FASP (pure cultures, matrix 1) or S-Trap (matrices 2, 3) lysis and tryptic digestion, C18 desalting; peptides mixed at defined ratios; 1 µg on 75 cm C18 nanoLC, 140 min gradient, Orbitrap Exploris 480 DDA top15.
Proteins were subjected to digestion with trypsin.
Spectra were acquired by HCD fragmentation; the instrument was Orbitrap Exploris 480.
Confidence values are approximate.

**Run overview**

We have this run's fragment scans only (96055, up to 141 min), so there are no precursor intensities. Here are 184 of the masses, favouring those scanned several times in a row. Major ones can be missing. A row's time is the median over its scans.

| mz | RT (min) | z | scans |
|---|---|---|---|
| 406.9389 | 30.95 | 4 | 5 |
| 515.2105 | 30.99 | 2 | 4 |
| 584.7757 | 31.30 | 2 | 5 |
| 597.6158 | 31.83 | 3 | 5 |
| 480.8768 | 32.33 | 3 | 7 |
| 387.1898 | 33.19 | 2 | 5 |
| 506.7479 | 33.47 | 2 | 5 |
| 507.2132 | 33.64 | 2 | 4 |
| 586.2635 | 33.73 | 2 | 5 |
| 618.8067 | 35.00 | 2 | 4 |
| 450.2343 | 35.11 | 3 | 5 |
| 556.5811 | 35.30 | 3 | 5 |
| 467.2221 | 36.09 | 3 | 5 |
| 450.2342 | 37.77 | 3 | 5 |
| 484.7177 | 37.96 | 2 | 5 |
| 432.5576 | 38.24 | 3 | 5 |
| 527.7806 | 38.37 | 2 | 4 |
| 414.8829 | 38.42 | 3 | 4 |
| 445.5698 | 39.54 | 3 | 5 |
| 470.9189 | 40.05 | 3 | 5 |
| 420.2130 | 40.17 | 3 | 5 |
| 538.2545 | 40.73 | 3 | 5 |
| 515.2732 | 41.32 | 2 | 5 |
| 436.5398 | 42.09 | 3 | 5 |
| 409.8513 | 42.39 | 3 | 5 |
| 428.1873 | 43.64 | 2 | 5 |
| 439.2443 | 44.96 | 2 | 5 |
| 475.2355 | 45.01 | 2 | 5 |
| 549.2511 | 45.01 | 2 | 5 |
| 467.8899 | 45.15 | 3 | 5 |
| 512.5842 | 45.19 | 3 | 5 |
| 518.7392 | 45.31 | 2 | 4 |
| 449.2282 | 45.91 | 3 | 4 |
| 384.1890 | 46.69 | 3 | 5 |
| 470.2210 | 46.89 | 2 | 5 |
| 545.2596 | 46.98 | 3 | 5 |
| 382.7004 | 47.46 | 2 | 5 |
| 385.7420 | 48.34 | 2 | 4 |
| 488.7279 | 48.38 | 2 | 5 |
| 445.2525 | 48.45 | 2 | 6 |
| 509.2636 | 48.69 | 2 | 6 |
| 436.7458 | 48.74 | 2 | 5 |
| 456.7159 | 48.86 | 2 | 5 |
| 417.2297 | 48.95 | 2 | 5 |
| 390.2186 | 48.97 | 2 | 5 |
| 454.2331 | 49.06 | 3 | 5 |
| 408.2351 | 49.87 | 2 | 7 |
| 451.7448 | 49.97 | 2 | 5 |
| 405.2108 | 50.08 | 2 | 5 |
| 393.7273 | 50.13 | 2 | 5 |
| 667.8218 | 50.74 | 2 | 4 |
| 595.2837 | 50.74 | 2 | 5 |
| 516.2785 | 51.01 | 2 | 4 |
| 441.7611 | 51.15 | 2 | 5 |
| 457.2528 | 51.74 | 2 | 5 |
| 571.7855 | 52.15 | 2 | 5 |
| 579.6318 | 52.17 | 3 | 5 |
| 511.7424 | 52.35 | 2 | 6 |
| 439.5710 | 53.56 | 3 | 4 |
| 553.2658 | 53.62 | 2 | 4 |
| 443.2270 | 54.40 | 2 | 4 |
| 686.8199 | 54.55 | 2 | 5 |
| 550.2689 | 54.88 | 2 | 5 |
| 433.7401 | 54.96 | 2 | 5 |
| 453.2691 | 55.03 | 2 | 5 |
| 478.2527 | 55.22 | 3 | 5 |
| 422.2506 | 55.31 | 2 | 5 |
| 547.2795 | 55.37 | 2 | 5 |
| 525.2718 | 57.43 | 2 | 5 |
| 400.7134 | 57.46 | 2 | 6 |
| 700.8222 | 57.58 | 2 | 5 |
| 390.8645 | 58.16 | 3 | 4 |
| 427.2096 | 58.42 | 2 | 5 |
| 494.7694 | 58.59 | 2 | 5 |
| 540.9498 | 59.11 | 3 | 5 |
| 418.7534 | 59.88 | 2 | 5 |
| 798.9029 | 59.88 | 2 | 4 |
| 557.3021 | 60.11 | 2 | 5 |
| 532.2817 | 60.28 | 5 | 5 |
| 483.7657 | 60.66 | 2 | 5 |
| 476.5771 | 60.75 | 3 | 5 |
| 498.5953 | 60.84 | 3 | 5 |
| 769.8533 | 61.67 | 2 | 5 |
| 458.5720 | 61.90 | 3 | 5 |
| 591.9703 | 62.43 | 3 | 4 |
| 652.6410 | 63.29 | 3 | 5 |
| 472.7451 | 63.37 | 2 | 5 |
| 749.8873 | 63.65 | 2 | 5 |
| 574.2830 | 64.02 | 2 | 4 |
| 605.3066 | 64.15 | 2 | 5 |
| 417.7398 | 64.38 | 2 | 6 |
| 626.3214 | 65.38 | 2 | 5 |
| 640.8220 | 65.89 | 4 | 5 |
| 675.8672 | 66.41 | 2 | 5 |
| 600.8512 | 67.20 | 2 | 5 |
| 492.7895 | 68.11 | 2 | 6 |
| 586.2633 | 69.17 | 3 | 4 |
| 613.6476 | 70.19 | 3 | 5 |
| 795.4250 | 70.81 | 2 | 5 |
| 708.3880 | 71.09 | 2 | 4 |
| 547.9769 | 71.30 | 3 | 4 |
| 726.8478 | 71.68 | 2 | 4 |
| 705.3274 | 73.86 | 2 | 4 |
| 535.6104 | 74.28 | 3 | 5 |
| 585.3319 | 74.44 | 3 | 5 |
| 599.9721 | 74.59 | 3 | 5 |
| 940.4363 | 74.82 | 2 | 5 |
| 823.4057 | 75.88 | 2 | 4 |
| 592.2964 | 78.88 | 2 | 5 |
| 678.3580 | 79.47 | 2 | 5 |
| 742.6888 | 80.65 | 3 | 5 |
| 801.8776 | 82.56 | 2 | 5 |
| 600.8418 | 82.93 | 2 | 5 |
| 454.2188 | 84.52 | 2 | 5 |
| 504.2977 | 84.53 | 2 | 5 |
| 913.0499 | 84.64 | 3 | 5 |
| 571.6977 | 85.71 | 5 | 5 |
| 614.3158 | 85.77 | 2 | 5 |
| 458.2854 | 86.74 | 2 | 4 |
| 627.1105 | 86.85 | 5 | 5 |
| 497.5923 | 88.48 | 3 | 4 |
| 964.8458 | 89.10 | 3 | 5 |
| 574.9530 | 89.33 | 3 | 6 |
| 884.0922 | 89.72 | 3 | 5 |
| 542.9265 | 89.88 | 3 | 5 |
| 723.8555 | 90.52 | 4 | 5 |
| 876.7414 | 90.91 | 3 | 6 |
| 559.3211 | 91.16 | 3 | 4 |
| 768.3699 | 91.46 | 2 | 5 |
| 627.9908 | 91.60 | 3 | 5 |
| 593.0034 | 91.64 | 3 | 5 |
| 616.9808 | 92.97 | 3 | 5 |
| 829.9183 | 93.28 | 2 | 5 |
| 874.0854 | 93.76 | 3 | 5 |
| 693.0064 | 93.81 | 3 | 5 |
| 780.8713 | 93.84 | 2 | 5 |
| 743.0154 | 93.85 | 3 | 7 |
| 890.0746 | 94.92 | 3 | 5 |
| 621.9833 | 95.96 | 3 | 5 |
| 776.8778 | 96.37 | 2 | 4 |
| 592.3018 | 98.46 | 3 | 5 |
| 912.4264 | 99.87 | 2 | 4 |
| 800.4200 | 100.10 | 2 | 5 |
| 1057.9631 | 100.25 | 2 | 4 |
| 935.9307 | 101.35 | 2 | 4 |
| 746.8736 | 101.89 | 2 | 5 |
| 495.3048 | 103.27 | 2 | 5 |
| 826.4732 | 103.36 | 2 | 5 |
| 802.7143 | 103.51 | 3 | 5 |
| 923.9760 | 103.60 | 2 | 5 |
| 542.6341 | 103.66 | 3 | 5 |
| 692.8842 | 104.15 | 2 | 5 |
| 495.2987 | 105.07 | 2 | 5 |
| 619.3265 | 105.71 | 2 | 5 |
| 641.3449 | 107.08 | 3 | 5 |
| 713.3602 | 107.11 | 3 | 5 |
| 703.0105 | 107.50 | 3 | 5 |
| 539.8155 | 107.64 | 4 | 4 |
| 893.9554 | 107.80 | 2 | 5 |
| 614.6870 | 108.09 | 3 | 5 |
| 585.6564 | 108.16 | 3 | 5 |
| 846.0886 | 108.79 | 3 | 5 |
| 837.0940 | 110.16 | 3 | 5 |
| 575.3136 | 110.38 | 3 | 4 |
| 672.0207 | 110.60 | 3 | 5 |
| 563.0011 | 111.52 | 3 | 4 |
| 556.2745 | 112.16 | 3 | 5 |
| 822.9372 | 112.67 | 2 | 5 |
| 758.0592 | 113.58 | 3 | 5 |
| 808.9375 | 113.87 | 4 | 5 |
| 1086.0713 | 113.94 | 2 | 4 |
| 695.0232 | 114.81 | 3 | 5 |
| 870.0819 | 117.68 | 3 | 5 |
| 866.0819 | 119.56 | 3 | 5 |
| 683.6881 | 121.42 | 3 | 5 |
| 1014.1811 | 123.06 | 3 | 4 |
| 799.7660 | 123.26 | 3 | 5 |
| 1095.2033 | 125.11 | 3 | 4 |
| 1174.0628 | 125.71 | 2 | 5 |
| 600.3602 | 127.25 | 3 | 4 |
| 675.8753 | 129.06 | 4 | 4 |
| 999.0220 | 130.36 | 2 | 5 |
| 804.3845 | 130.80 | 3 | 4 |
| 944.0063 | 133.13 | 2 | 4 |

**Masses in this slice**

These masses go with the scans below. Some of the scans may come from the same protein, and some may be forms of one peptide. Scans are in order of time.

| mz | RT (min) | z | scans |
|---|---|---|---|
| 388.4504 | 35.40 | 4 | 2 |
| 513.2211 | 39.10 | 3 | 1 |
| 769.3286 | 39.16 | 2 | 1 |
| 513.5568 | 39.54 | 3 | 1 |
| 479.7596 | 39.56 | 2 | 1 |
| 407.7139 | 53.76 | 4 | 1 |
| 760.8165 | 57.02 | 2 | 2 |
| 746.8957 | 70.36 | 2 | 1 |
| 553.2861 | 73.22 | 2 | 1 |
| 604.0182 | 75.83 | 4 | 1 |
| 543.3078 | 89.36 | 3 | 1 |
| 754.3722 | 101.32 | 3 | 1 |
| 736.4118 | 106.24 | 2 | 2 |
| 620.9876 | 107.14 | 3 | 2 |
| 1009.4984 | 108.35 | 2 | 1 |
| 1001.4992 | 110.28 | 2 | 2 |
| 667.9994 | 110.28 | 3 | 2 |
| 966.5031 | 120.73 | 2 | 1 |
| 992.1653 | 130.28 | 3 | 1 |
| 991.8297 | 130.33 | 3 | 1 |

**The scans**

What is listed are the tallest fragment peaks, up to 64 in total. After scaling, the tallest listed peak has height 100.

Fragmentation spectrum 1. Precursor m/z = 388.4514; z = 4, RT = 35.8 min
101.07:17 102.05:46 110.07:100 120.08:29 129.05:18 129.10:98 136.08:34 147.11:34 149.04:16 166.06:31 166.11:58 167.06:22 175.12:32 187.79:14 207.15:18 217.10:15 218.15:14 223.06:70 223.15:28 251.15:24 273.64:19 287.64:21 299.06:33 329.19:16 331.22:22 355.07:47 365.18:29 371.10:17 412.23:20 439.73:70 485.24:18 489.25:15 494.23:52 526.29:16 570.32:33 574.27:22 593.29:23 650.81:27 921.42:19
Top candidate: LHEGHVTAYPDRR (0.90)
From: peptidoglycan lytic exotransglycosylase (mltA, Q1MNE8, Rhizobium johnstonii)
Labelled peaks:
ion	m/z
imm E	102.05
imm H	110.07
imm Y	136.08
y(2)(2+)	166.11
y(1)	175.12
a(2)	223.15
b(2)	251.15
b(5)(2+)	287.64
y(2)	331.22
y(7)(2+)	439.73
y(8)(2+)	489.25
b(5)	574.27
y(11)(2+)	650.81

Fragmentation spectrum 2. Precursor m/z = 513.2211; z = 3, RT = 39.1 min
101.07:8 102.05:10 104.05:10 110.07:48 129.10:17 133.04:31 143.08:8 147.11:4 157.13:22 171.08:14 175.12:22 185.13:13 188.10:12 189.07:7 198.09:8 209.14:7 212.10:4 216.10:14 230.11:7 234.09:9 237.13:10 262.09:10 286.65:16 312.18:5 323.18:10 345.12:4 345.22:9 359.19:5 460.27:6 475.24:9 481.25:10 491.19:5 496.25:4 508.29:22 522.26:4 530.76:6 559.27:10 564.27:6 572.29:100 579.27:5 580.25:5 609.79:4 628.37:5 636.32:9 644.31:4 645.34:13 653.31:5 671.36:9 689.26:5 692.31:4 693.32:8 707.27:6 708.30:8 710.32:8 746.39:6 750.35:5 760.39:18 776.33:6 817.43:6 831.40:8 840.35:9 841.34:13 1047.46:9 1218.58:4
Top candidate: C(cam)TTQSEC(cam)VPYHR (0.99)
From: Solute-binding component of ABC transporter (RL4190, Q1MBK4, Rhizobium johnstonii)
Labelled peaks:
ion	m/z
imm Q	101.07
imm E	102.05
imm H	110.07
a(1)	133.04
y(1)	175.12
int. TQ-H2O	212.10
int. TQ	230.11
a(2)	234.09
b(2)	262.09
y(4)(2+)	286.65
y(2)	312.18
b(3)-H2O	345.12
y(3)	475.24
b(4)	491.19
y(4)	572.29
y(9)-H2O(2+)	579.27
y(5)	671.36
b(6)-H2O	689.26
b(6)	707.27
y(6)	831.40
y(8)	1047.46
Probable co-eluting peptide: NTVHVGHSTGGGEATHYVAR [z=4] - b(2) 216.10, y(3) 345.22, y(4) 508.29, y(6) 746.39, y(7) 817.43, y(12) 1218.58

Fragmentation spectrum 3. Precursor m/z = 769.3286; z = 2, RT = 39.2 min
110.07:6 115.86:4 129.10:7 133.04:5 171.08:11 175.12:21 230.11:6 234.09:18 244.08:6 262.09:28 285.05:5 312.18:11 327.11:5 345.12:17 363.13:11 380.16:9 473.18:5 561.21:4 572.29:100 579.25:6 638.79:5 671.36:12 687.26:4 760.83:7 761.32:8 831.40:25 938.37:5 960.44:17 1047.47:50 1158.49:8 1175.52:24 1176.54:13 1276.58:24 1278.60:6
Same neutral mass as scan 2, at another charge and at about the same time. The peaks in common include scan 2's b(2), y(1), y(2), y(4), y(5), y(6) and y(8).
Top candidate: C(cam)TTQSEC(cam)VPYHR (0.99)
From: Solute-binding component of ABC transporter (RL4190, Q1MBK4, Rhizobium johnstonii)
Labelled peaks:
ion	m/z
imm H	110.07
a(1)	133.04
y(1)	175.12
int. TQ	230.11
a(2)	234.09
b(2)-H2O	244.08
b(2)	262.09
y(2)	312.18
b(3)-H2O	345.12
b(3)	363.13
b(4)-H2O	473.18
b(5)-NH3	561.21
y(4)	572.29
y(9)-H2O(2+)	579.25
y(10)(2+)	638.79
y(5)	671.36
precursor-NH3(2+)	760.83
y(6)	831.40
y(7)	960.44
y(8)	1047.47
y(9)-NH3	1158.49
y(9)	1175.52
y(10)	1276.58

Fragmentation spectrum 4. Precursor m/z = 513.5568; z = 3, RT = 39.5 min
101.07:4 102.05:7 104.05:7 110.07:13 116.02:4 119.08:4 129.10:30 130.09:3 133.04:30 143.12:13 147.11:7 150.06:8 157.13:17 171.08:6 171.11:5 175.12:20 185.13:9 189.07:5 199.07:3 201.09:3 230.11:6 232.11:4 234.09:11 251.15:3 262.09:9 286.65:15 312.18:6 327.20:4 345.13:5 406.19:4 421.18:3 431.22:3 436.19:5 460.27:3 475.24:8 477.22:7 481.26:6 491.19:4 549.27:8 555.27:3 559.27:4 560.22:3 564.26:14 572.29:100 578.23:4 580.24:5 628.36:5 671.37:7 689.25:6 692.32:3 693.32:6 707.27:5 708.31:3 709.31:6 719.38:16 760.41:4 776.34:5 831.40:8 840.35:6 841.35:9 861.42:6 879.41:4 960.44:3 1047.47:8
Top candidate: C(cam)TTQSEC(cam)VPYHR as its M+1 isotope (0.99)
From: Solute-binding component of ABC transporter (RL4190, Q1MBK4, Rhizobium johnstonii)
Labelled peaks:
ion	m/z
imm Q	101.07
imm E	102.05
imm H	110.07
a(1)	133.04
y(1)	175.12
int. TQ	230.11
a(2)	234.09
b(2)	262.09
y(4)(2+)	286.65
y(2)	312.18
b(3)-H2O	345.13
y(3)	475.24
b(4)	491.19
y(4)-NH3	555.27
b(5)-H2O	560.22
y(4)	572.29
b(5)	578.23
y(5)	671.37
b(6)-H2O	689.25
b(6)	707.27
y(6)	831.40
y(7)	960.44
y(8)	1047.47

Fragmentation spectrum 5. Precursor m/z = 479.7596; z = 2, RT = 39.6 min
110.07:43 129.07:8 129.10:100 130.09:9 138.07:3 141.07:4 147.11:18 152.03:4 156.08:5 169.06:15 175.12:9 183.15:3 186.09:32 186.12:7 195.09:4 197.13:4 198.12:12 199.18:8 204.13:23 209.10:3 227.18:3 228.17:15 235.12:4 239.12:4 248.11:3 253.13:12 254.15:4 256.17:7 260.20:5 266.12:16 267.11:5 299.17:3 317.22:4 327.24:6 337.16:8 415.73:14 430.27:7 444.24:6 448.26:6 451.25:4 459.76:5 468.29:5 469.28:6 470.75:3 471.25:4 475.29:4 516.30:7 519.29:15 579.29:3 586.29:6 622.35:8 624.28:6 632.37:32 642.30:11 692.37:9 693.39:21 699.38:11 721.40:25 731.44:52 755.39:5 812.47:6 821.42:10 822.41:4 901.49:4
Top candidate: AGHAFSAIGK (0.99)
From: peptidoglycan lytic exotransglycosylase (mltA, Q1MNE8, Rhizobium johnstonii)
Labelled peaks:
ion	m/z
imm H	110.07
b(2)	129.07
y(1)-H2O	129.10
y(1)-NH3	130.09
y(1)	147.11
y(2)-H2O	186.12
y(2)	204.13
b(3)-H2O	248.11
b(3)	266.12
y(3)	317.22
b(4)	337.16
y(8)(2+)	415.73
y(9)(2+)	444.24
precursor-H2O(2+)	470.75
precursor-NH3(2+)	471.25
y(5)	475.29
y(6)	622.35
b(7)	642.30
y(7)	693.39
b(8)	755.39
Probable co-eluting peptide: VKVIASSVR [z=2] - y(1) 175.12, b(2) 228.17, b(3) 327.24, y(5) 519.29, y(6) 632.37, y(7) 731.44

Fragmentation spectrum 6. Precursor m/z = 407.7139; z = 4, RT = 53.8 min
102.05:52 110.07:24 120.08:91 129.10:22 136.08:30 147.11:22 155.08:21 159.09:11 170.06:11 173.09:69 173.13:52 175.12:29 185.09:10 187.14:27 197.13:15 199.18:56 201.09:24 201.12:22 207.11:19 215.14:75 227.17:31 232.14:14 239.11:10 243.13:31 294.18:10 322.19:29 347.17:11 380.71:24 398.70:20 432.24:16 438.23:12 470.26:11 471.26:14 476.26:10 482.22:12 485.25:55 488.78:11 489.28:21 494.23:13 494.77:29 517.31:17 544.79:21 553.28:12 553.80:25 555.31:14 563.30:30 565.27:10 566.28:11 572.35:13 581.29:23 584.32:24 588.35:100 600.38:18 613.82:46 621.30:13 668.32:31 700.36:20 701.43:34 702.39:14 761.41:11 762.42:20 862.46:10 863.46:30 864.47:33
Top candidate: AESLTHLDQGRPFR as its M+1 isotope (0.98)
From: peptidoglycan lytic exotransglycosylase (mltA, Q1MNE8, Rhizobium johnstonii)
Labelled peaks:
ion	m/z
imm E	102.05
imm H	110.07
imm F	120.08
a(2)	173.09
y(1)	175.12
b(2)	201.09
y(2)	322.19
y(6)(2+)	380.71
y(7)(2+)	438.23
y(12)(3+)	476.26
int. HLDQ	494.23
y(8)(2+)	494.77
y(9)(2+)	563.30
y(10)(2+)	613.82
b(6)-H2O	621.30

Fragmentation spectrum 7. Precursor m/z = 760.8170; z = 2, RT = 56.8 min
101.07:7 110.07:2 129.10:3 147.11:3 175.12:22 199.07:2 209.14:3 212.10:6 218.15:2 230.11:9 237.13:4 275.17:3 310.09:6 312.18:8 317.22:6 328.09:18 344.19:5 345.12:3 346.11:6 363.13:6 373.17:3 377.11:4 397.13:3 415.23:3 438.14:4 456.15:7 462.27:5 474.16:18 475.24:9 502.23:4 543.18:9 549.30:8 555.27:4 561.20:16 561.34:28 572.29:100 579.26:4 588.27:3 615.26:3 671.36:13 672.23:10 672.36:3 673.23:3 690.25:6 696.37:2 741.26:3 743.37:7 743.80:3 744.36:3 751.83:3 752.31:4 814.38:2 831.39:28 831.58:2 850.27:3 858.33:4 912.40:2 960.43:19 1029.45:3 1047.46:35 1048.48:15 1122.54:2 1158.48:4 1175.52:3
Against scan 2, this peptide measures about 17.02 Da lighter. Shared peaks include scan 2's y(1), y(2), y(3), y(4), y(5), y(6) and y(8). Moved by the same mass: that scan's b(4) to 474.16, b(6) to 690.25.
Top candidate: C(pyrocam)TTQSEC(cam)VPYHR (0.70); else another sequence or form (0.30)
From: Solute-binding component of ABC transporter (RL4190, Q1MBK4, Rhizobium johnstonii), if the peptide is right
Labelled peaks:
ion	m/z
imm Q	101.07
imm H	110.07
y(1)	175.12
int. TQ-H2O	212.10
int. TQ	230.11
y(2)	312.18
b(3)-H2O	328.09
b(3)	346.11
int. SEC(cam)	377.11
b(4)-H2O	456.15
b(4)	474.16
y(3)	475.24
b(5)-H2O	543.18
y(4)-NH3	555.27
b(5)	561.20
y(4)	572.29
y(9)-H2O(2+)	579.26
y(9)(2+)	588.27
y(5)	671.36
b(6)-H2O	672.23
b(6)-NH3	673.23
b(6)	690.25
precursor-NH3(2+)	752.31
y(6)	831.39
b(7)	850.27
y(7)	960.43
y(8)-H2O	1029.45
y(8)	1047.46
y(9)-NH3	1158.48
y(9)	1175.52

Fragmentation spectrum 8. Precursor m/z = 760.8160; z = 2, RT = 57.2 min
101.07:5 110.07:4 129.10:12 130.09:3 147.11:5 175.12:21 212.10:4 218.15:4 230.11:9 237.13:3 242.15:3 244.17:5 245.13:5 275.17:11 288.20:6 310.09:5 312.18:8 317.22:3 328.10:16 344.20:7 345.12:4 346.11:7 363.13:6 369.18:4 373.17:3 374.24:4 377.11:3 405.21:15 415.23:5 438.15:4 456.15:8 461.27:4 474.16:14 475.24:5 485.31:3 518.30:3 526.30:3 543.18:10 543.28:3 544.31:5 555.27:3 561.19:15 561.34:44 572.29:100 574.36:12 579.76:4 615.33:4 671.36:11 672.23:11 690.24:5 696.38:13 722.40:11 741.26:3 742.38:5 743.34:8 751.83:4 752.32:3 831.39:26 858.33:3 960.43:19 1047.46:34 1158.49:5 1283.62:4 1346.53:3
Relative to scan 2, the neutral mass is about 17.02 Da lighter. The peaks in common include scan 2's y(1), y(2), y(3), y(4), y(5), y(6) and y(8). Shifted by that mass: scan 2's b(4) to 474.16, b(6) to 690.24.
Top candidate: C(pyrocam)TTQSEC(cam)VPYHR (0.70); else another sequence or form (0.30)
From: Solute-binding component of ABC transporter (RL4190, Q1MBK4, Rhizobium johnstonii), if the peptide is right
Labelled peaks:
ion	m/z
imm Q	101.07
imm H	110.07
y(1)	175.12
int. TQ-H2O	212.10
int. TQ	230.11
y(2)	312.18
b(3)-H2O	328.10
b(3)	346.11
int. SEC(cam)	377.11
b(4)-H2O	456.15
b(4)	474.16
y(3)	475.24
b(5)-H2O	543.18
y(4)-NH3	555.27
b(5)	561.19
y(4)	572.29
y(5)	671.36
b(6)-H2O	672.23
b(6)	690.24
y(6)	831.39
y(7)	960.43
y(8)	1047.46
y(9)-NH3	1158.49

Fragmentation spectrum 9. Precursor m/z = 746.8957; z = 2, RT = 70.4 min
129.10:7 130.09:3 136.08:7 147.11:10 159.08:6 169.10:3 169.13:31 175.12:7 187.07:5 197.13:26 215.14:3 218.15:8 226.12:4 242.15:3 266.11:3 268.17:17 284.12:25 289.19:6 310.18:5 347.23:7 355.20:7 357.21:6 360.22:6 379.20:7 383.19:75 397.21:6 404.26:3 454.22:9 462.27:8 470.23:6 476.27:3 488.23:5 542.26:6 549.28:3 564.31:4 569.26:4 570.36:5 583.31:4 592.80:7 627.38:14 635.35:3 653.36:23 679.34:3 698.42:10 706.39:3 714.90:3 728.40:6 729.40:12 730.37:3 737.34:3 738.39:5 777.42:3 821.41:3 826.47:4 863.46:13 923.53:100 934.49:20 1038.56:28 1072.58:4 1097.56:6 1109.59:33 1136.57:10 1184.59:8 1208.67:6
Top candidate: DAPVADPQAGPIAAAK as its M+1 isotope (0.99)
From: peptidoglycan lytic exotransglycosylase (mltA, Q1MNE8, Rhizobium johnstonii)
Labelled peaks:
ion	m/z
y(1)-H2O	129.10
y(1)-NH3	130.09
y(1)	147.11
a(2)	159.08
int. AP	169.10
int. PV-CO	169.13
b(2)	187.07
int. PV	197.13
y(2)	218.15
int. PQ	226.12
b(3)-H2O	266.11
int. APV	268.17
b(3)	284.12
y(3)	289.19
a(4)	355.20
y(4)	360.22
b(4)	383.19
b(5)	454.22
y(10)(2+)	462.27
int. PQAGPI	564.31
b(6)	569.26
y(6)	570.36
y(7)	627.38
y(14)(2+)	653.36
y(8)	698.42
y(9)	826.47
y(10)	923.53
y(11)	1038.56
y(12)	1109.59
y(13)	1208.67

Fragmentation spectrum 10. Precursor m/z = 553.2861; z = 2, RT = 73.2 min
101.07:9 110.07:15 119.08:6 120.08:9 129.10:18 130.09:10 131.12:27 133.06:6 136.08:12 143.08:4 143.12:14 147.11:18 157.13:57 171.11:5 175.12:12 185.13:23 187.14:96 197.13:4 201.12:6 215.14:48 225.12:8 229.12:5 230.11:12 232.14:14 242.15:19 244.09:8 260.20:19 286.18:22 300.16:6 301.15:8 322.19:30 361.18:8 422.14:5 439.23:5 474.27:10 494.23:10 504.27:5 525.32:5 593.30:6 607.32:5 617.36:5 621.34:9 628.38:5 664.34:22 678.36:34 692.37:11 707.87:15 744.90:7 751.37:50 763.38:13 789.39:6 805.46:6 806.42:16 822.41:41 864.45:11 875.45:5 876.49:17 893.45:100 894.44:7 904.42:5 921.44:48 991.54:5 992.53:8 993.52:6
Top candidate: AIDQGFLEGR (0.99)
From: peptidoglycan lytic exotransglycosylase (mltA, Q1MNE8, Rhizobium johnstonii)
Labelled peaks:
ion	m/z
imm Q	101.07
imm F	120.08
a(2)	157.13
y(1)	175.12
b(2)	185.13
y(2)	232.14
b(3)	300.16
y(3)	361.18
y(4)	474.27
y(5)	621.34
y(6)	678.36
y(7)-NH3	789.39
y(7)	806.42
y(8)-NH3	904.42
y(8)	921.44
Probable co-eluting peptide: TQAIVFVDGR [z=2] - b(2) 230.11, b(3) 301.15, y(5) 593.30, y(6) 692.37, y(7) 805.46, y(8) 876.49

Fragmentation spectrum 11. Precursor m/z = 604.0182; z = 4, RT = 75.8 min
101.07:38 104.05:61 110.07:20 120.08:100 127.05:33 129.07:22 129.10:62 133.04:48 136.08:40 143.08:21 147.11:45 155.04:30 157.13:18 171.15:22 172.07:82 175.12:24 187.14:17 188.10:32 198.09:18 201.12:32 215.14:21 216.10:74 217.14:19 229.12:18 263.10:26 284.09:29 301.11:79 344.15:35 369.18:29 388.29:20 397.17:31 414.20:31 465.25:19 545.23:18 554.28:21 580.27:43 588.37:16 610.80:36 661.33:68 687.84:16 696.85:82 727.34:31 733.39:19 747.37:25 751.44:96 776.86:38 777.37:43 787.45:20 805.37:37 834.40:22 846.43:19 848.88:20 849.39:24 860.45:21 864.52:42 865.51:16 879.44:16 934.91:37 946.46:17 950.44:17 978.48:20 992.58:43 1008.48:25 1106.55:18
Top candidate: GNELMGDSGC(cam)ATNGFDHFDKIK (0.98)
From: Solute-binding component of ABC transporter (RL4190, Q1MBK4, Rhizobium johnstonii)
Labelled peaks:
ion	m/z
imm M	104.05
imm H	110.07
imm F	120.08
y(1)-H2O	129.10
imm C(cam)	133.04
y(1)	147.11
b(2)-NH3	155.04
b(2)	172.07
int. FD	263.10
b(3)-NH3	284.09
b(3)	301.11
y(3)	388.29
b(4)-NH3	397.17
b(4)	414.20
y(10)(2+)	610.80
y(11)(2+)	661.33
y(12)-H2O(2+)	687.84
y(12)(2+)	696.85
y(13)(2+)	776.86
y(13)(2+) iso1	777.37
y(6)	787.45
y(14)(2+)	805.37
y(15)(2+)	848.88
y(15)(2+) iso1	849.39
y(17)(2+)	934.91
y(9)	1106.55
Probable co-eluting peptide: TNQIYLTGLGK [z=2] - b(2) 216.10, b(3) 344.15, y(6) 588.37, b(6) 733.39, y(7) 751.44, y(8) 864.52, y(9) 992.58

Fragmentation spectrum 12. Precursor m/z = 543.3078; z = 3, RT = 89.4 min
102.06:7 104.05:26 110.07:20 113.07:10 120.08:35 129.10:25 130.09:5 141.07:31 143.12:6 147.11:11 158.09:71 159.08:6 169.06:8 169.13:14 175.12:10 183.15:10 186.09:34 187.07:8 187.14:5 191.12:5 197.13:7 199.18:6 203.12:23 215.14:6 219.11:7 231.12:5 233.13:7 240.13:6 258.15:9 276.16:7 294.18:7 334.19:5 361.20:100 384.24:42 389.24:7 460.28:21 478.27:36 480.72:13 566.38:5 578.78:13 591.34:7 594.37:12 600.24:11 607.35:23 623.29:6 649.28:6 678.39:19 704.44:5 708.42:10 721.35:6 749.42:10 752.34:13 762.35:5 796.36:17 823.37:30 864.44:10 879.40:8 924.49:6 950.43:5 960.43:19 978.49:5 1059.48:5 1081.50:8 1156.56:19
Top candidate: RVQPINTDLIPSFK (0.99)
From: Solute-binding component of ABC transporter (RL4190, Q1MBK4, Rhizobium johnstonii)
Labelled peaks:
ion	m/z
b(2)-NH3(2+)	120.08
y(1)-H2O	129.10
y(1)-NH3	130.09
y(1)	147.11
y(2)	294.18
b(3)	384.24
y(4)	478.27
a(5)	566.38
b(5)	594.37
y(6)	704.44
b(6)	708.42
b(8)	924.49
Probable co-eluting peptide: MVKEFEDAAFALEK [z=3] - b(2) 231.12, y(2) 276.16, y(3) 389.24, y(4) 460.28, y(5) 607.35, y(6) 678.39, y(7) 749.42, y(8) 864.44, b(7) 879.40, b(8) 950.43

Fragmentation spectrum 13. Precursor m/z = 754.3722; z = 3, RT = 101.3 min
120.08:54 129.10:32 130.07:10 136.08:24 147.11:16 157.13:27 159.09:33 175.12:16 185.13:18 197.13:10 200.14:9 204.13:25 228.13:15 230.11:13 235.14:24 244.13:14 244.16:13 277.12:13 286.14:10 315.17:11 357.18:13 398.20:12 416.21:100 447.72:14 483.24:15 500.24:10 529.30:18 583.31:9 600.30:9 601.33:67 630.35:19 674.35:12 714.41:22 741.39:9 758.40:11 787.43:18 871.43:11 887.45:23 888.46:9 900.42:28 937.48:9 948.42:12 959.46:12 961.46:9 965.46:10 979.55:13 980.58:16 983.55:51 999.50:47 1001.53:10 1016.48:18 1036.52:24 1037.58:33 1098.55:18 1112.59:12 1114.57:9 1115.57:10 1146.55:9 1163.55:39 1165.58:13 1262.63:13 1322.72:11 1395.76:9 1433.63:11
Top candidate: DKAPTSWNVVFEEQTLPDGK (0.99)
From: Solute-binding component of ABC transporter (RL4190, Q1MBK4, Rhizobium johnstonii)
Labelled peaks:
ion	m/z
imm F	120.08
y(1)-H2O	129.10
y(1)	147.11
imm W	159.09
int. KA	200.14
y(2)	204.13
int. QT	230.11
b(2)	244.13
int. FE	277.12
int. PTS	286.14
b(3)	315.17
int. APTS	357.18
y(4)-H2O	398.20
y(4)	416.21
b(9)(2+)	500.24
y(5)	529.30
b(6)	600.30
y(6)	630.35
y(7)	758.40
y(8)	887.45
b(8)	900.42
y(17)-NH3(2+)	965.46
b(9)	999.50
y(9)	1016.48
b(10)	1098.55
y(10)	1163.55
y(11)	1262.63
Probable co-eluting peptide: THVSTPEAAAALEPVIGAELER [z=3] - y(1) 175.12, y(6) 674.35, y(7) 787.43, y(9) 983.55, y(10) 1112.59

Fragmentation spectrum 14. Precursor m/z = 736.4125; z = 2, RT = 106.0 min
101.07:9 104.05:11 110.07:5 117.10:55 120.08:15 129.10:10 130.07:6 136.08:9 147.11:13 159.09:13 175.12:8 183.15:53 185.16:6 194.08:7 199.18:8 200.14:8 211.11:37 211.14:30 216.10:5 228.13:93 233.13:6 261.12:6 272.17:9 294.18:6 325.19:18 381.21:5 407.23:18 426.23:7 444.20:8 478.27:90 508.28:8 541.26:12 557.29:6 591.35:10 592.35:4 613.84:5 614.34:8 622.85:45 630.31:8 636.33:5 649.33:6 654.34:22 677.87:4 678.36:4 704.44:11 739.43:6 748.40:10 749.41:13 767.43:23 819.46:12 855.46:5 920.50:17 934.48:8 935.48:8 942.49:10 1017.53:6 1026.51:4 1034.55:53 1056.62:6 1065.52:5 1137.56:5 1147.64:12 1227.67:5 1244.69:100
Relative to scan 12, this peptide measures about 156.09 Da lighter. Shared peaks include that scan's y(1), y(2), y(4) and y(6).
Top candidate: VQPINTDLIPSFK (0.99)
From: Solute-binding component of ABC transporter (RL4190, Q1MBK4, Rhizobium johnstonii)
Labelled peaks:
ion	m/z
imm Q	101.07
imm F	120.08
y(1)-H2O	129.10
y(1)	147.11
int. PI-CO	183.15
a(2)	200.14
b(2)-NH3	211.11
int. PI	211.14
int. NT	216.10
b(2)	228.13
y(2)	294.18
b(3)	325.19
y(3)	381.21
int. PINT	426.23
y(4)	478.27
int. PINTD	541.26
y(5)	591.35
y(11)-H2O(2+)	613.84
y(11)(2+)	622.85
b(6)-NH3	636.33
int. PINTDL	654.34
y(12)-H2O(2+)	677.87
y(12)-NH3(2+)	678.36
y(6)	704.44
y(7)	819.46
y(8)	920.50
y(9)-NH3	1017.53
y(9)	1034.55
y(10)	1147.64
y(11)-NH3	1227.67
y(11)	1244.69
Probable co-eluting peptide: TPIAHEVWMAQSSFLTPYK [z=3] - y(3) 407.23, y(4) 508.28, b(6) 649.33, b(7) 748.40, y(7) 855.46, b(8) 934.48, y(8) 942.49, b(9) 1065.52

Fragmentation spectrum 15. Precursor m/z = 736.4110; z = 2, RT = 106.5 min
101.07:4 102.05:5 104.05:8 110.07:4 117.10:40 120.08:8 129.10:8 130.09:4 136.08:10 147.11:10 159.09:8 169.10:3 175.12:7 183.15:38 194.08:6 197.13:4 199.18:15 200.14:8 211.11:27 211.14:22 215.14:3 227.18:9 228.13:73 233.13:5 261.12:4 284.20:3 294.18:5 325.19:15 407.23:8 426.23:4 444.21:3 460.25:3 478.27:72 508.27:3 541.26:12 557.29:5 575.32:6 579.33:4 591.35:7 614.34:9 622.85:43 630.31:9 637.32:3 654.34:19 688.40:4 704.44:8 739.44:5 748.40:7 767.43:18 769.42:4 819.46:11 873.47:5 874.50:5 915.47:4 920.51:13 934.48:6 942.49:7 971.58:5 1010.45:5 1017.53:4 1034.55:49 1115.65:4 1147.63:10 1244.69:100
Same precursor as scan 14 and at about the same time. Recurring here: scan 14's y(5), y(6), y(7), y(8), y(9), y(10), y(11) and y(11)(2+).
Top candidate: VQPINTDLIPSFK (0.99)
From: Solute-binding component of ABC transporter (RL4190, Q1MBK4, Rhizobium johnstonii)
Labelled peaks:
ion	m/z
imm Q	101.07
imm F	120.08
y(1)-H2O	129.10
y(1)-NH3	130.09
y(1)	147.11
int. PI-CO	183.15
a(2)	200.14
b(2)-NH3	211.11
int. PI	211.14
b(2)	228.13
y(2)	294.18
b(3)	325.19
int. PINT	426.23
y(4)-H2O	460.25
y(4)	478.27
int. PINTD	541.26
y(5)	591.35
y(11)-NH3(2+)	614.34
y(11)(2+)	622.85
int. PINTDL	654.34
y(6)	704.44
y(7)	819.46
y(8)	920.51
y(9)-NH3	1017.53
y(9)	1034.55
y(10)	1147.63
y(11)	1244.69
Probable co-eluting peptide: LIGAPPGYVGYDEGGALTEAVR [z=3] - y(1) 175.12, b(2) 227.18, b(3) 284.20, y(5) 575.32, y(6) 688.40, b(8) 769.42, y(9) 873.47

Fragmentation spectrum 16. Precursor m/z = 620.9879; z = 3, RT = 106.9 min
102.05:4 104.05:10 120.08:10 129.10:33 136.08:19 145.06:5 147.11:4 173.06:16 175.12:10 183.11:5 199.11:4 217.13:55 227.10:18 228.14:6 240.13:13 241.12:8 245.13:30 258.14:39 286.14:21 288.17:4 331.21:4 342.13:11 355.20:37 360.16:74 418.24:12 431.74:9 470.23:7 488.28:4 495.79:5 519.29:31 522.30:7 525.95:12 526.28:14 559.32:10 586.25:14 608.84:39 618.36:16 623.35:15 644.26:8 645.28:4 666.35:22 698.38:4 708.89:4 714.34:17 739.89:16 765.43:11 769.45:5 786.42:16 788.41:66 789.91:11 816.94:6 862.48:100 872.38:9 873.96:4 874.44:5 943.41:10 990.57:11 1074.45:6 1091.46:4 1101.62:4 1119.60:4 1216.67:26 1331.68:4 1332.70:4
Top candidate: none found
A peptide near this m/z would explain some peaks: ERDNEIDAMYTSLFR [z=3] - y(1) 175.12, y(4) 522.30, y(5) 623.35, b(5) 644.26, b(7) 872.38, b(8) 943.41, b(9) 1074.45

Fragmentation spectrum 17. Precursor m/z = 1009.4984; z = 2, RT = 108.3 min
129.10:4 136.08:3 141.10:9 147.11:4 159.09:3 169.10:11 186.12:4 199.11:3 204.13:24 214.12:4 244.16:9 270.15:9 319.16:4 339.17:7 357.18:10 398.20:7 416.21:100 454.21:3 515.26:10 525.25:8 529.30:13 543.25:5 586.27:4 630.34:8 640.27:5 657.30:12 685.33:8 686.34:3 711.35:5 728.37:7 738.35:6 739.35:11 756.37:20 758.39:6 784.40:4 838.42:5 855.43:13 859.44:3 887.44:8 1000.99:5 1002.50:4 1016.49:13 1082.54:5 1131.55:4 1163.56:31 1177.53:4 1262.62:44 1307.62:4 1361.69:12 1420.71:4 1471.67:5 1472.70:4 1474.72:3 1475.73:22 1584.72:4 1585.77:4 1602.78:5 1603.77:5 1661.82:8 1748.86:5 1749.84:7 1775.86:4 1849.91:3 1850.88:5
Against scan 13, the neutral mass is about 243.11 Da lighter. The peaks in common include scan 13's y(2), y(4), y(5), y(6), y(8), y(9), y(10) and y(11). Moved by the same mass: scan 13's b(6) to 357.18 (b(4) here), b(8) to 657.30 (b(6) here), b(10) to 855.43 (b(8) here).
Top candidate: APTSWNVVFEEQTLPDGK (0.99)
From: Solute-binding component of ABC transporter (RL4190, Q1MBK4, Rhizobium johnstonii)
Labelled peaks:
ion	m/z
y(1)-H2O	129.10
a(2)	141.10
y(1)	147.11
imm W	159.09
b(2)	169.10
y(2)-H2O	186.12
int. PT	199.11
y(2)	204.13
int. NV	214.12
b(3)	270.15
y(3)	319.16
b(4)-H2O	339.17
b(4)	357.18
y(4)-H2O	398.20
y(4)	416.21
a(5)	515.26
b(5)-H2O	525.25
y(5)	529.30
b(5)	543.25
y(6)	630.34
b(6)-NH3	640.27
b(6)	657.30
int. PTSWNV	685.33
a(7)	728.37
b(7)-H2O	738.35
b(7)-NH3	739.35
b(7)	756.37
b(8)	855.43
y(8)	887.44
precursor-NH3(2+)	1000.99
b(9)	1002.50
y(9)	1016.49
b(10)	1131.55
y(10)	1163.56
y(11)	1262.62
y(12)	1361.69
b(13)-H2O	1471.67
y(13)	1475.73
b(14)	1602.78
b(14) iso1	1603.77
y(14)	1661.82
y(16)	1849.91

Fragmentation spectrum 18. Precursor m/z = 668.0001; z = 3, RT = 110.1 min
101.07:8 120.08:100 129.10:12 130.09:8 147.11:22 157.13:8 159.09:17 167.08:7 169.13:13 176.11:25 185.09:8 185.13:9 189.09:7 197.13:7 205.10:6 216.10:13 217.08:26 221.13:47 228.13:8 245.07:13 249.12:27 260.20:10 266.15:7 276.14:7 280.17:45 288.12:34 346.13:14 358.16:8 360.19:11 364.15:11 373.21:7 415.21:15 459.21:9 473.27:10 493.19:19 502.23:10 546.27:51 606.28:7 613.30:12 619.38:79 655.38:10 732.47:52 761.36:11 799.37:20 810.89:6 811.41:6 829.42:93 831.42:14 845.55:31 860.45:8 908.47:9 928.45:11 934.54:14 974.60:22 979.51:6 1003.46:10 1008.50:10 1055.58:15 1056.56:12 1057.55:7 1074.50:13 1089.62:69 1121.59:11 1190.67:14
Top candidate: VQGDAAAWFGAVPSVPAAC(cam)K (0.90)
From: Solute-binding component of ABC transporter (RL4190, Q1MBK4, Rhizobium johnstonii)
Labelled peaks:
ion	m/z
imm Q	101.07
imm F	120.08
y(1)-H2O	129.10
y(1)-NH3	130.09
y(1)	147.11
imm W	159.09
b(2)	228.13
int. FGA	276.14
y(8)(2+)	415.21
y(5)	546.27
b(7)	613.30
b(8)	799.37
y(8)-H2O	811.41
y(8)	829.42
b(10)	1003.46
b(11)	1074.50

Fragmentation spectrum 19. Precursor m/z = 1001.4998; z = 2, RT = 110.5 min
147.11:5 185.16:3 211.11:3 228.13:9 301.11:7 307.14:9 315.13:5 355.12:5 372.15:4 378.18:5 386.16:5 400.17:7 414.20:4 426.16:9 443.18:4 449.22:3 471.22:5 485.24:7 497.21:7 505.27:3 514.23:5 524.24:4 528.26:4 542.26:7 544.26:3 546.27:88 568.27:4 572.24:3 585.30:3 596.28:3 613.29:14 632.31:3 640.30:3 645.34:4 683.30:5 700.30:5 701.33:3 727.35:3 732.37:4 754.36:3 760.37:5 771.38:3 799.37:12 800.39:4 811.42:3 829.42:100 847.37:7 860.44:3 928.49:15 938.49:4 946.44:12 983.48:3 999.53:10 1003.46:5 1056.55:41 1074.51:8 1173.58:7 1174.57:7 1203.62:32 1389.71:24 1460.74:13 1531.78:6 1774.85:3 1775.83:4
Same neutral mass as scan 18, in a different charge state and at about the same time. Recurring here: that scan's b(2), b(7), b(8), b(10), b(11), y(1), y(5) and y(8).
Top candidate: VQGDAAAWFGAVPSVPAAC(cam)K (0.99)
From: Solute-binding component of ABC transporter (RL4190, Q1MBK4, Rhizobium johnstonii)
Labelled peaks:
ion	m/z
y(1)	147.11
b(2)-NH3	211.11
b(2)	228.13
int. QGD	301.11
y(2)	307.14
int. GDAA	315.13
int. QGDA	372.15
y(3)	378.18
y(4)	449.22
b(5)	471.22
b(6)	542.26
y(5)	546.27
a(7)	585.30
b(7)	613.29
y(6)	645.34
y(7)	732.37
a(8)	771.38
b(8)	799.37
y(8)	829.42
y(9)	928.49
b(9)	946.44
y(10)	999.53
b(10)	1003.46
y(11)	1056.55
b(11)	1074.51
b(12)	1173.58
b(12) iso1	1174.57
y(12)	1203.62
y(13)	1389.71
y(14)	1460.74
y(15)	1531.78
y(18)	1774.85

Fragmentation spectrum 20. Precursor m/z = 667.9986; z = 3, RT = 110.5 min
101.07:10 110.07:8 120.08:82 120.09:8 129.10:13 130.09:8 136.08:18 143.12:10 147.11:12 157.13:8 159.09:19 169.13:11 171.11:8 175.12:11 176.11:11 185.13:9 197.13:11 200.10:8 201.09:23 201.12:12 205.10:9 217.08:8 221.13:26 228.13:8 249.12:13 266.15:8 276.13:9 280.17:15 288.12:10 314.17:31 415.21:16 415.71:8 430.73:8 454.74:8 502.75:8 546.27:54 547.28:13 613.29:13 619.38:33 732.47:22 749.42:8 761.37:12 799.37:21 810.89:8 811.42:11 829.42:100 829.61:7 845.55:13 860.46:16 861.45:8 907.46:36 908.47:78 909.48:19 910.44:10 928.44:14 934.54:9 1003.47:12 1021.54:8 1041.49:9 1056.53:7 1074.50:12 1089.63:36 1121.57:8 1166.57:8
Same precursor as scan 18 and at about the same time. Shared peaks include scan 18's b(7), b(8), b(10), b(11), y(1), y(5), y(8) and y(8)(2+).
Top candidate: VQGDAAAWFGAVPSVPAAC(cam)K (0.90)
From: Solute-binding component of ABC transporter (RL4190, Q1MBK4, Rhizobium johnstonii)
Labelled peaks:
ion	m/z
imm Q	101.07
imm F	120.08
y(1)-H2O	129.10
y(1)-NH3	130.09
y(1)	147.11
imm W	159.09
b(2)	228.13
int. FGA	276.13
y(8)(2+)	415.21
y(5)	546.27
b(7)	613.29
b(8)	799.37
y(8)-H2O	811.42
y(8)	829.42
b(10)	1003.47
b(11)	1074.50

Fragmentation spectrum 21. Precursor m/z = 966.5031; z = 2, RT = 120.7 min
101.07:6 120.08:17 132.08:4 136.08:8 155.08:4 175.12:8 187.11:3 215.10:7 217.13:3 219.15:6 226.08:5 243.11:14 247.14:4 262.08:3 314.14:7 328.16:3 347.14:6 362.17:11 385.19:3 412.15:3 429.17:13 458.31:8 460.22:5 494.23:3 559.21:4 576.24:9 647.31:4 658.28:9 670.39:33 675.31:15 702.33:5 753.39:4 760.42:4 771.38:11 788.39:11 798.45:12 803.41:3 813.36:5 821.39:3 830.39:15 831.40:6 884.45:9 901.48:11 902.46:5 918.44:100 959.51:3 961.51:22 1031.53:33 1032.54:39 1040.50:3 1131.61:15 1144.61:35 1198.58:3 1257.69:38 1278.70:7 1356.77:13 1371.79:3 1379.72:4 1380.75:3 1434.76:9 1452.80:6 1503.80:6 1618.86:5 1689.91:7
Top candidate: NQADFVILIPNAAAGRFD (0.99)
From: peptidoglycan lytic exotransglycosylase (mltA, Q1MNE8, Rhizobium johnstonii)
Labelled peaks:
ion	m/z
imm Q	101.07
imm F	120.08
int. FV-CO	219.15
b(2)-NH3	226.08
b(2)	243.11
int. FV	247.14
b(3)	314.14
int. NAAA	328.16
int. DFV	362.17
b(4)-NH3	412.15
b(4)	429.17
y(4)	494.23
b(5)-NH3	559.21
b(5)	576.24
a(6)	647.31
b(6)-NH3	658.28
b(6)	675.31
b(7)	788.39
y(8)	821.39
b(8)-NH3	884.45
b(8)	901.48
y(9)	918.44
y(10)	1031.53
y(11)	1144.61
y(12)	1257.69
y(13)	1356.77
y(15)	1618.86
y(16)	1689.91

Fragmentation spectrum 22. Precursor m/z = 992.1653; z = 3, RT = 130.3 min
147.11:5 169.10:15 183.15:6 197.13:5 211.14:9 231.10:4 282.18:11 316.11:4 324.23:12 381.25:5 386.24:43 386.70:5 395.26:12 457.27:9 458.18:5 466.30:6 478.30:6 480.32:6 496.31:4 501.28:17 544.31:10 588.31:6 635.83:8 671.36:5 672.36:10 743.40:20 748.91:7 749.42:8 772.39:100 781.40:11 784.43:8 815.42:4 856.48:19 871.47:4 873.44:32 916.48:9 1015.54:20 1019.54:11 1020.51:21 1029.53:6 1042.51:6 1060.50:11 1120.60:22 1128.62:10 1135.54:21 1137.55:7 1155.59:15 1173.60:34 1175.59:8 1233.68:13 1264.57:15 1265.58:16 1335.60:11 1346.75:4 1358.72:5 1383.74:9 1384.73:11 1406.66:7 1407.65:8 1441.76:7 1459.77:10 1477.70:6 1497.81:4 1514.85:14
Top candidate: TGSLGLSSEDLLPLLAAAEDFTPSSPASAR as its M+1 isotope (0.90)
From: peptidoglycan lytic exotransglycosylase (mltA, Q1MNE8, Rhizobium johnstonii)
Labelled peaks:
ion	m/z
int. PA	169.10
int. LP-CO	183.15
int. LP	211.14
int. AED	316.11
int. LLP	324.23
y(8)(2+)	386.70
int. PLLA	395.26
int. PLLAA	466.30
y(5)	501.28
y(6)	588.31
y(8)	772.39
y(9)	873.44
y(10)	1020.51
b(11)-H2O	1042.51
b(11)	1060.50
y(11)	1135.54
b(12)-H2O	1155.59
b(12)	1173.60
y(12)	1264.57
y(12) iso1	1265.58
y(13)	1335.60
b(14)	1383.74
b(14) iso1	1384.73
y(14)	1406.66
y(14) iso1	1407.65
y(15)	1477.70

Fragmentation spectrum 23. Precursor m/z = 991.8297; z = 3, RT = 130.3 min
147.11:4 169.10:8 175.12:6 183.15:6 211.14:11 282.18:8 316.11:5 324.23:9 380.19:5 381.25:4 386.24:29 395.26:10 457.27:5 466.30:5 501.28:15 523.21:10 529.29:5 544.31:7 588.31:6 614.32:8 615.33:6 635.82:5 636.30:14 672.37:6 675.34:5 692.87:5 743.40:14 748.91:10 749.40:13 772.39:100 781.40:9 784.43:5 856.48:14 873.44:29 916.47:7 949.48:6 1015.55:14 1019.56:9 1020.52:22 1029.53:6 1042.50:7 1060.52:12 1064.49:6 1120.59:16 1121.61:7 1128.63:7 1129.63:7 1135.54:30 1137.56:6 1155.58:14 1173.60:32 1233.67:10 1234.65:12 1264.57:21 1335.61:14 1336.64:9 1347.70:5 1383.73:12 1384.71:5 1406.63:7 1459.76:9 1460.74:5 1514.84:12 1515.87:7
Top candidate: TGSLGLSSEDLLPLLAAAEDFTPSSPASAR (0.90)
From: peptidoglycan lytic exotransglycosylase (mltA, Q1MNE8, Rhizobium johnstonii)
Labelled peaks:
ion	m/z
int. PA	169.10
y(1)	175.12
int. LP-CO	183.15
int. LP	211.14
int. AED	316.11
int. LLP	324.23
int. PLLA	395.26
int. PLLAA	466.30
y(5)	501.28
b(6)	529.29
y(6)	588.31
y(7)	675.34
y(8)	772.39
y(9)	873.44
y(10)	1020.52
b(11)-H2O	1042.50
b(11)	1060.52
y(11)	1135.54
b(12)-H2O	1155.58
b(12)	1173.60
y(12)	1264.57
y(13)	1335.61
b(14)	1383.73
y(14)	1406.63
Probable co-eluting peptide: VPALVTDYGVLTETPAILTYIAQSAPAAK [z=3] - y(1) 147.11, b(4) 381.25, y(4) 386.24, y(5) 457.27, y(6) 544.31, y(7) 672.37, y(8) 743.40, y(9) 856.48, b(9) 916.47, b(10) 1015.55, b(11) 1128.63, y(12) 1233.67, b(14) 1459.76

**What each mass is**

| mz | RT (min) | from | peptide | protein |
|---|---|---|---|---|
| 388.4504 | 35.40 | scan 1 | LHEGHVTAYPDRR | mltA |
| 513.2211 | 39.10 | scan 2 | C(cam)TTQSEC(cam)VPYHR | Solute-binding component of ABC transporter (Q1MBK4) |
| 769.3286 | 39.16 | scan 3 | C(cam)TTQSEC(cam)VPYHR | Solute-binding component of ABC transporter (Q1MBK4) |
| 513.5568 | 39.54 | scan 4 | C(cam)TTQSEC(cam)VPYHR as its M+1 isotope | Solute-binding component of ABC transporter (Q1MBK4) |
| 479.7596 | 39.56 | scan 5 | AGHAFSAIGK | mltA |
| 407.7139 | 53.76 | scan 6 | AESLTHLDQGRPFR as its M+1 isotope | mltA |
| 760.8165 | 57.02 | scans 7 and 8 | C(pyrocam)TTQSEC(cam)VPYHR (uncertain) | Solute-binding component of ABC transporter (Q1MBK4), if the peptide is right |
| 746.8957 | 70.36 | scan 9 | DAPVADPQAGPIAAAK as its M+1 isotope | mltA |
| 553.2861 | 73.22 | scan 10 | AIDQGFLEGR | mltA |
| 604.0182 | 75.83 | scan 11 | GNELMGDSGC(cam)ATNGFDHFDKIK | Solute-binding component of ABC transporter (Q1MBK4) |
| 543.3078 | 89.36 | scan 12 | RVQPINTDLIPSFK | Solute-binding component of ABC transporter (Q1MBK4) |
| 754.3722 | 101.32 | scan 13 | DKAPTSWNVVFEEQTLPDGK | Solute-binding component of ABC transporter (Q1MBK4) |
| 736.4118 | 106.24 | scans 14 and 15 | VQPINTDLIPSFK | Solute-binding component of ABC transporter (Q1MBK4) |
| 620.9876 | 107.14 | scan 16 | no label | - |
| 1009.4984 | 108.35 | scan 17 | APTSWNVVFEEQTLPDGK | Solute-binding component of ABC transporter (Q1MBK4) |
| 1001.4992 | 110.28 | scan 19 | VQGDAAAWFGAVPSVPAAC(cam)K | Solute-binding component of ABC transporter (Q1MBK4) |
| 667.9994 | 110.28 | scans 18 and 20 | VQGDAAAWFGAVPSVPAAC(cam)K | Solute-binding component of ABC transporter (Q1MBK4) |
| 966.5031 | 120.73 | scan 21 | NQADFVILIPNAAAGRFD | mltA |
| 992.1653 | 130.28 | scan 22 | TGSLGLSSEDLLPLLAAAEDFTPSSPASAR as its M+1 isotope | mltA |
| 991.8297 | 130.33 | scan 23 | TGSLGLSSEDLLPLLAAAEDFTPSSPASAR | mltA |

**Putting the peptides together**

- Scans 1, 5, 6, 9, 10, 21, 22 and 23: 7 peptides of peptidoglycan lytic exotransglycosylase (mltA, Q1MNE8, Rhizobium johnstonii). These scans cover residues 48-77, 149-171, 211-220, 264-279, 305-318 and 355-372 of its 372 residues.
- Scans 2, 3, 4, 11, 12, 13, 14, 15, 17, 18, 19 and 20: 7 peptides of Solute-binding component of ABC transporter (RL4190, Q1MBK4, Rhizobium johnstonii). These scans cover residues 107-120, 159-178, 313-354 and 363-374 of its 386 residues. Scans 7 and 8 may belong here too.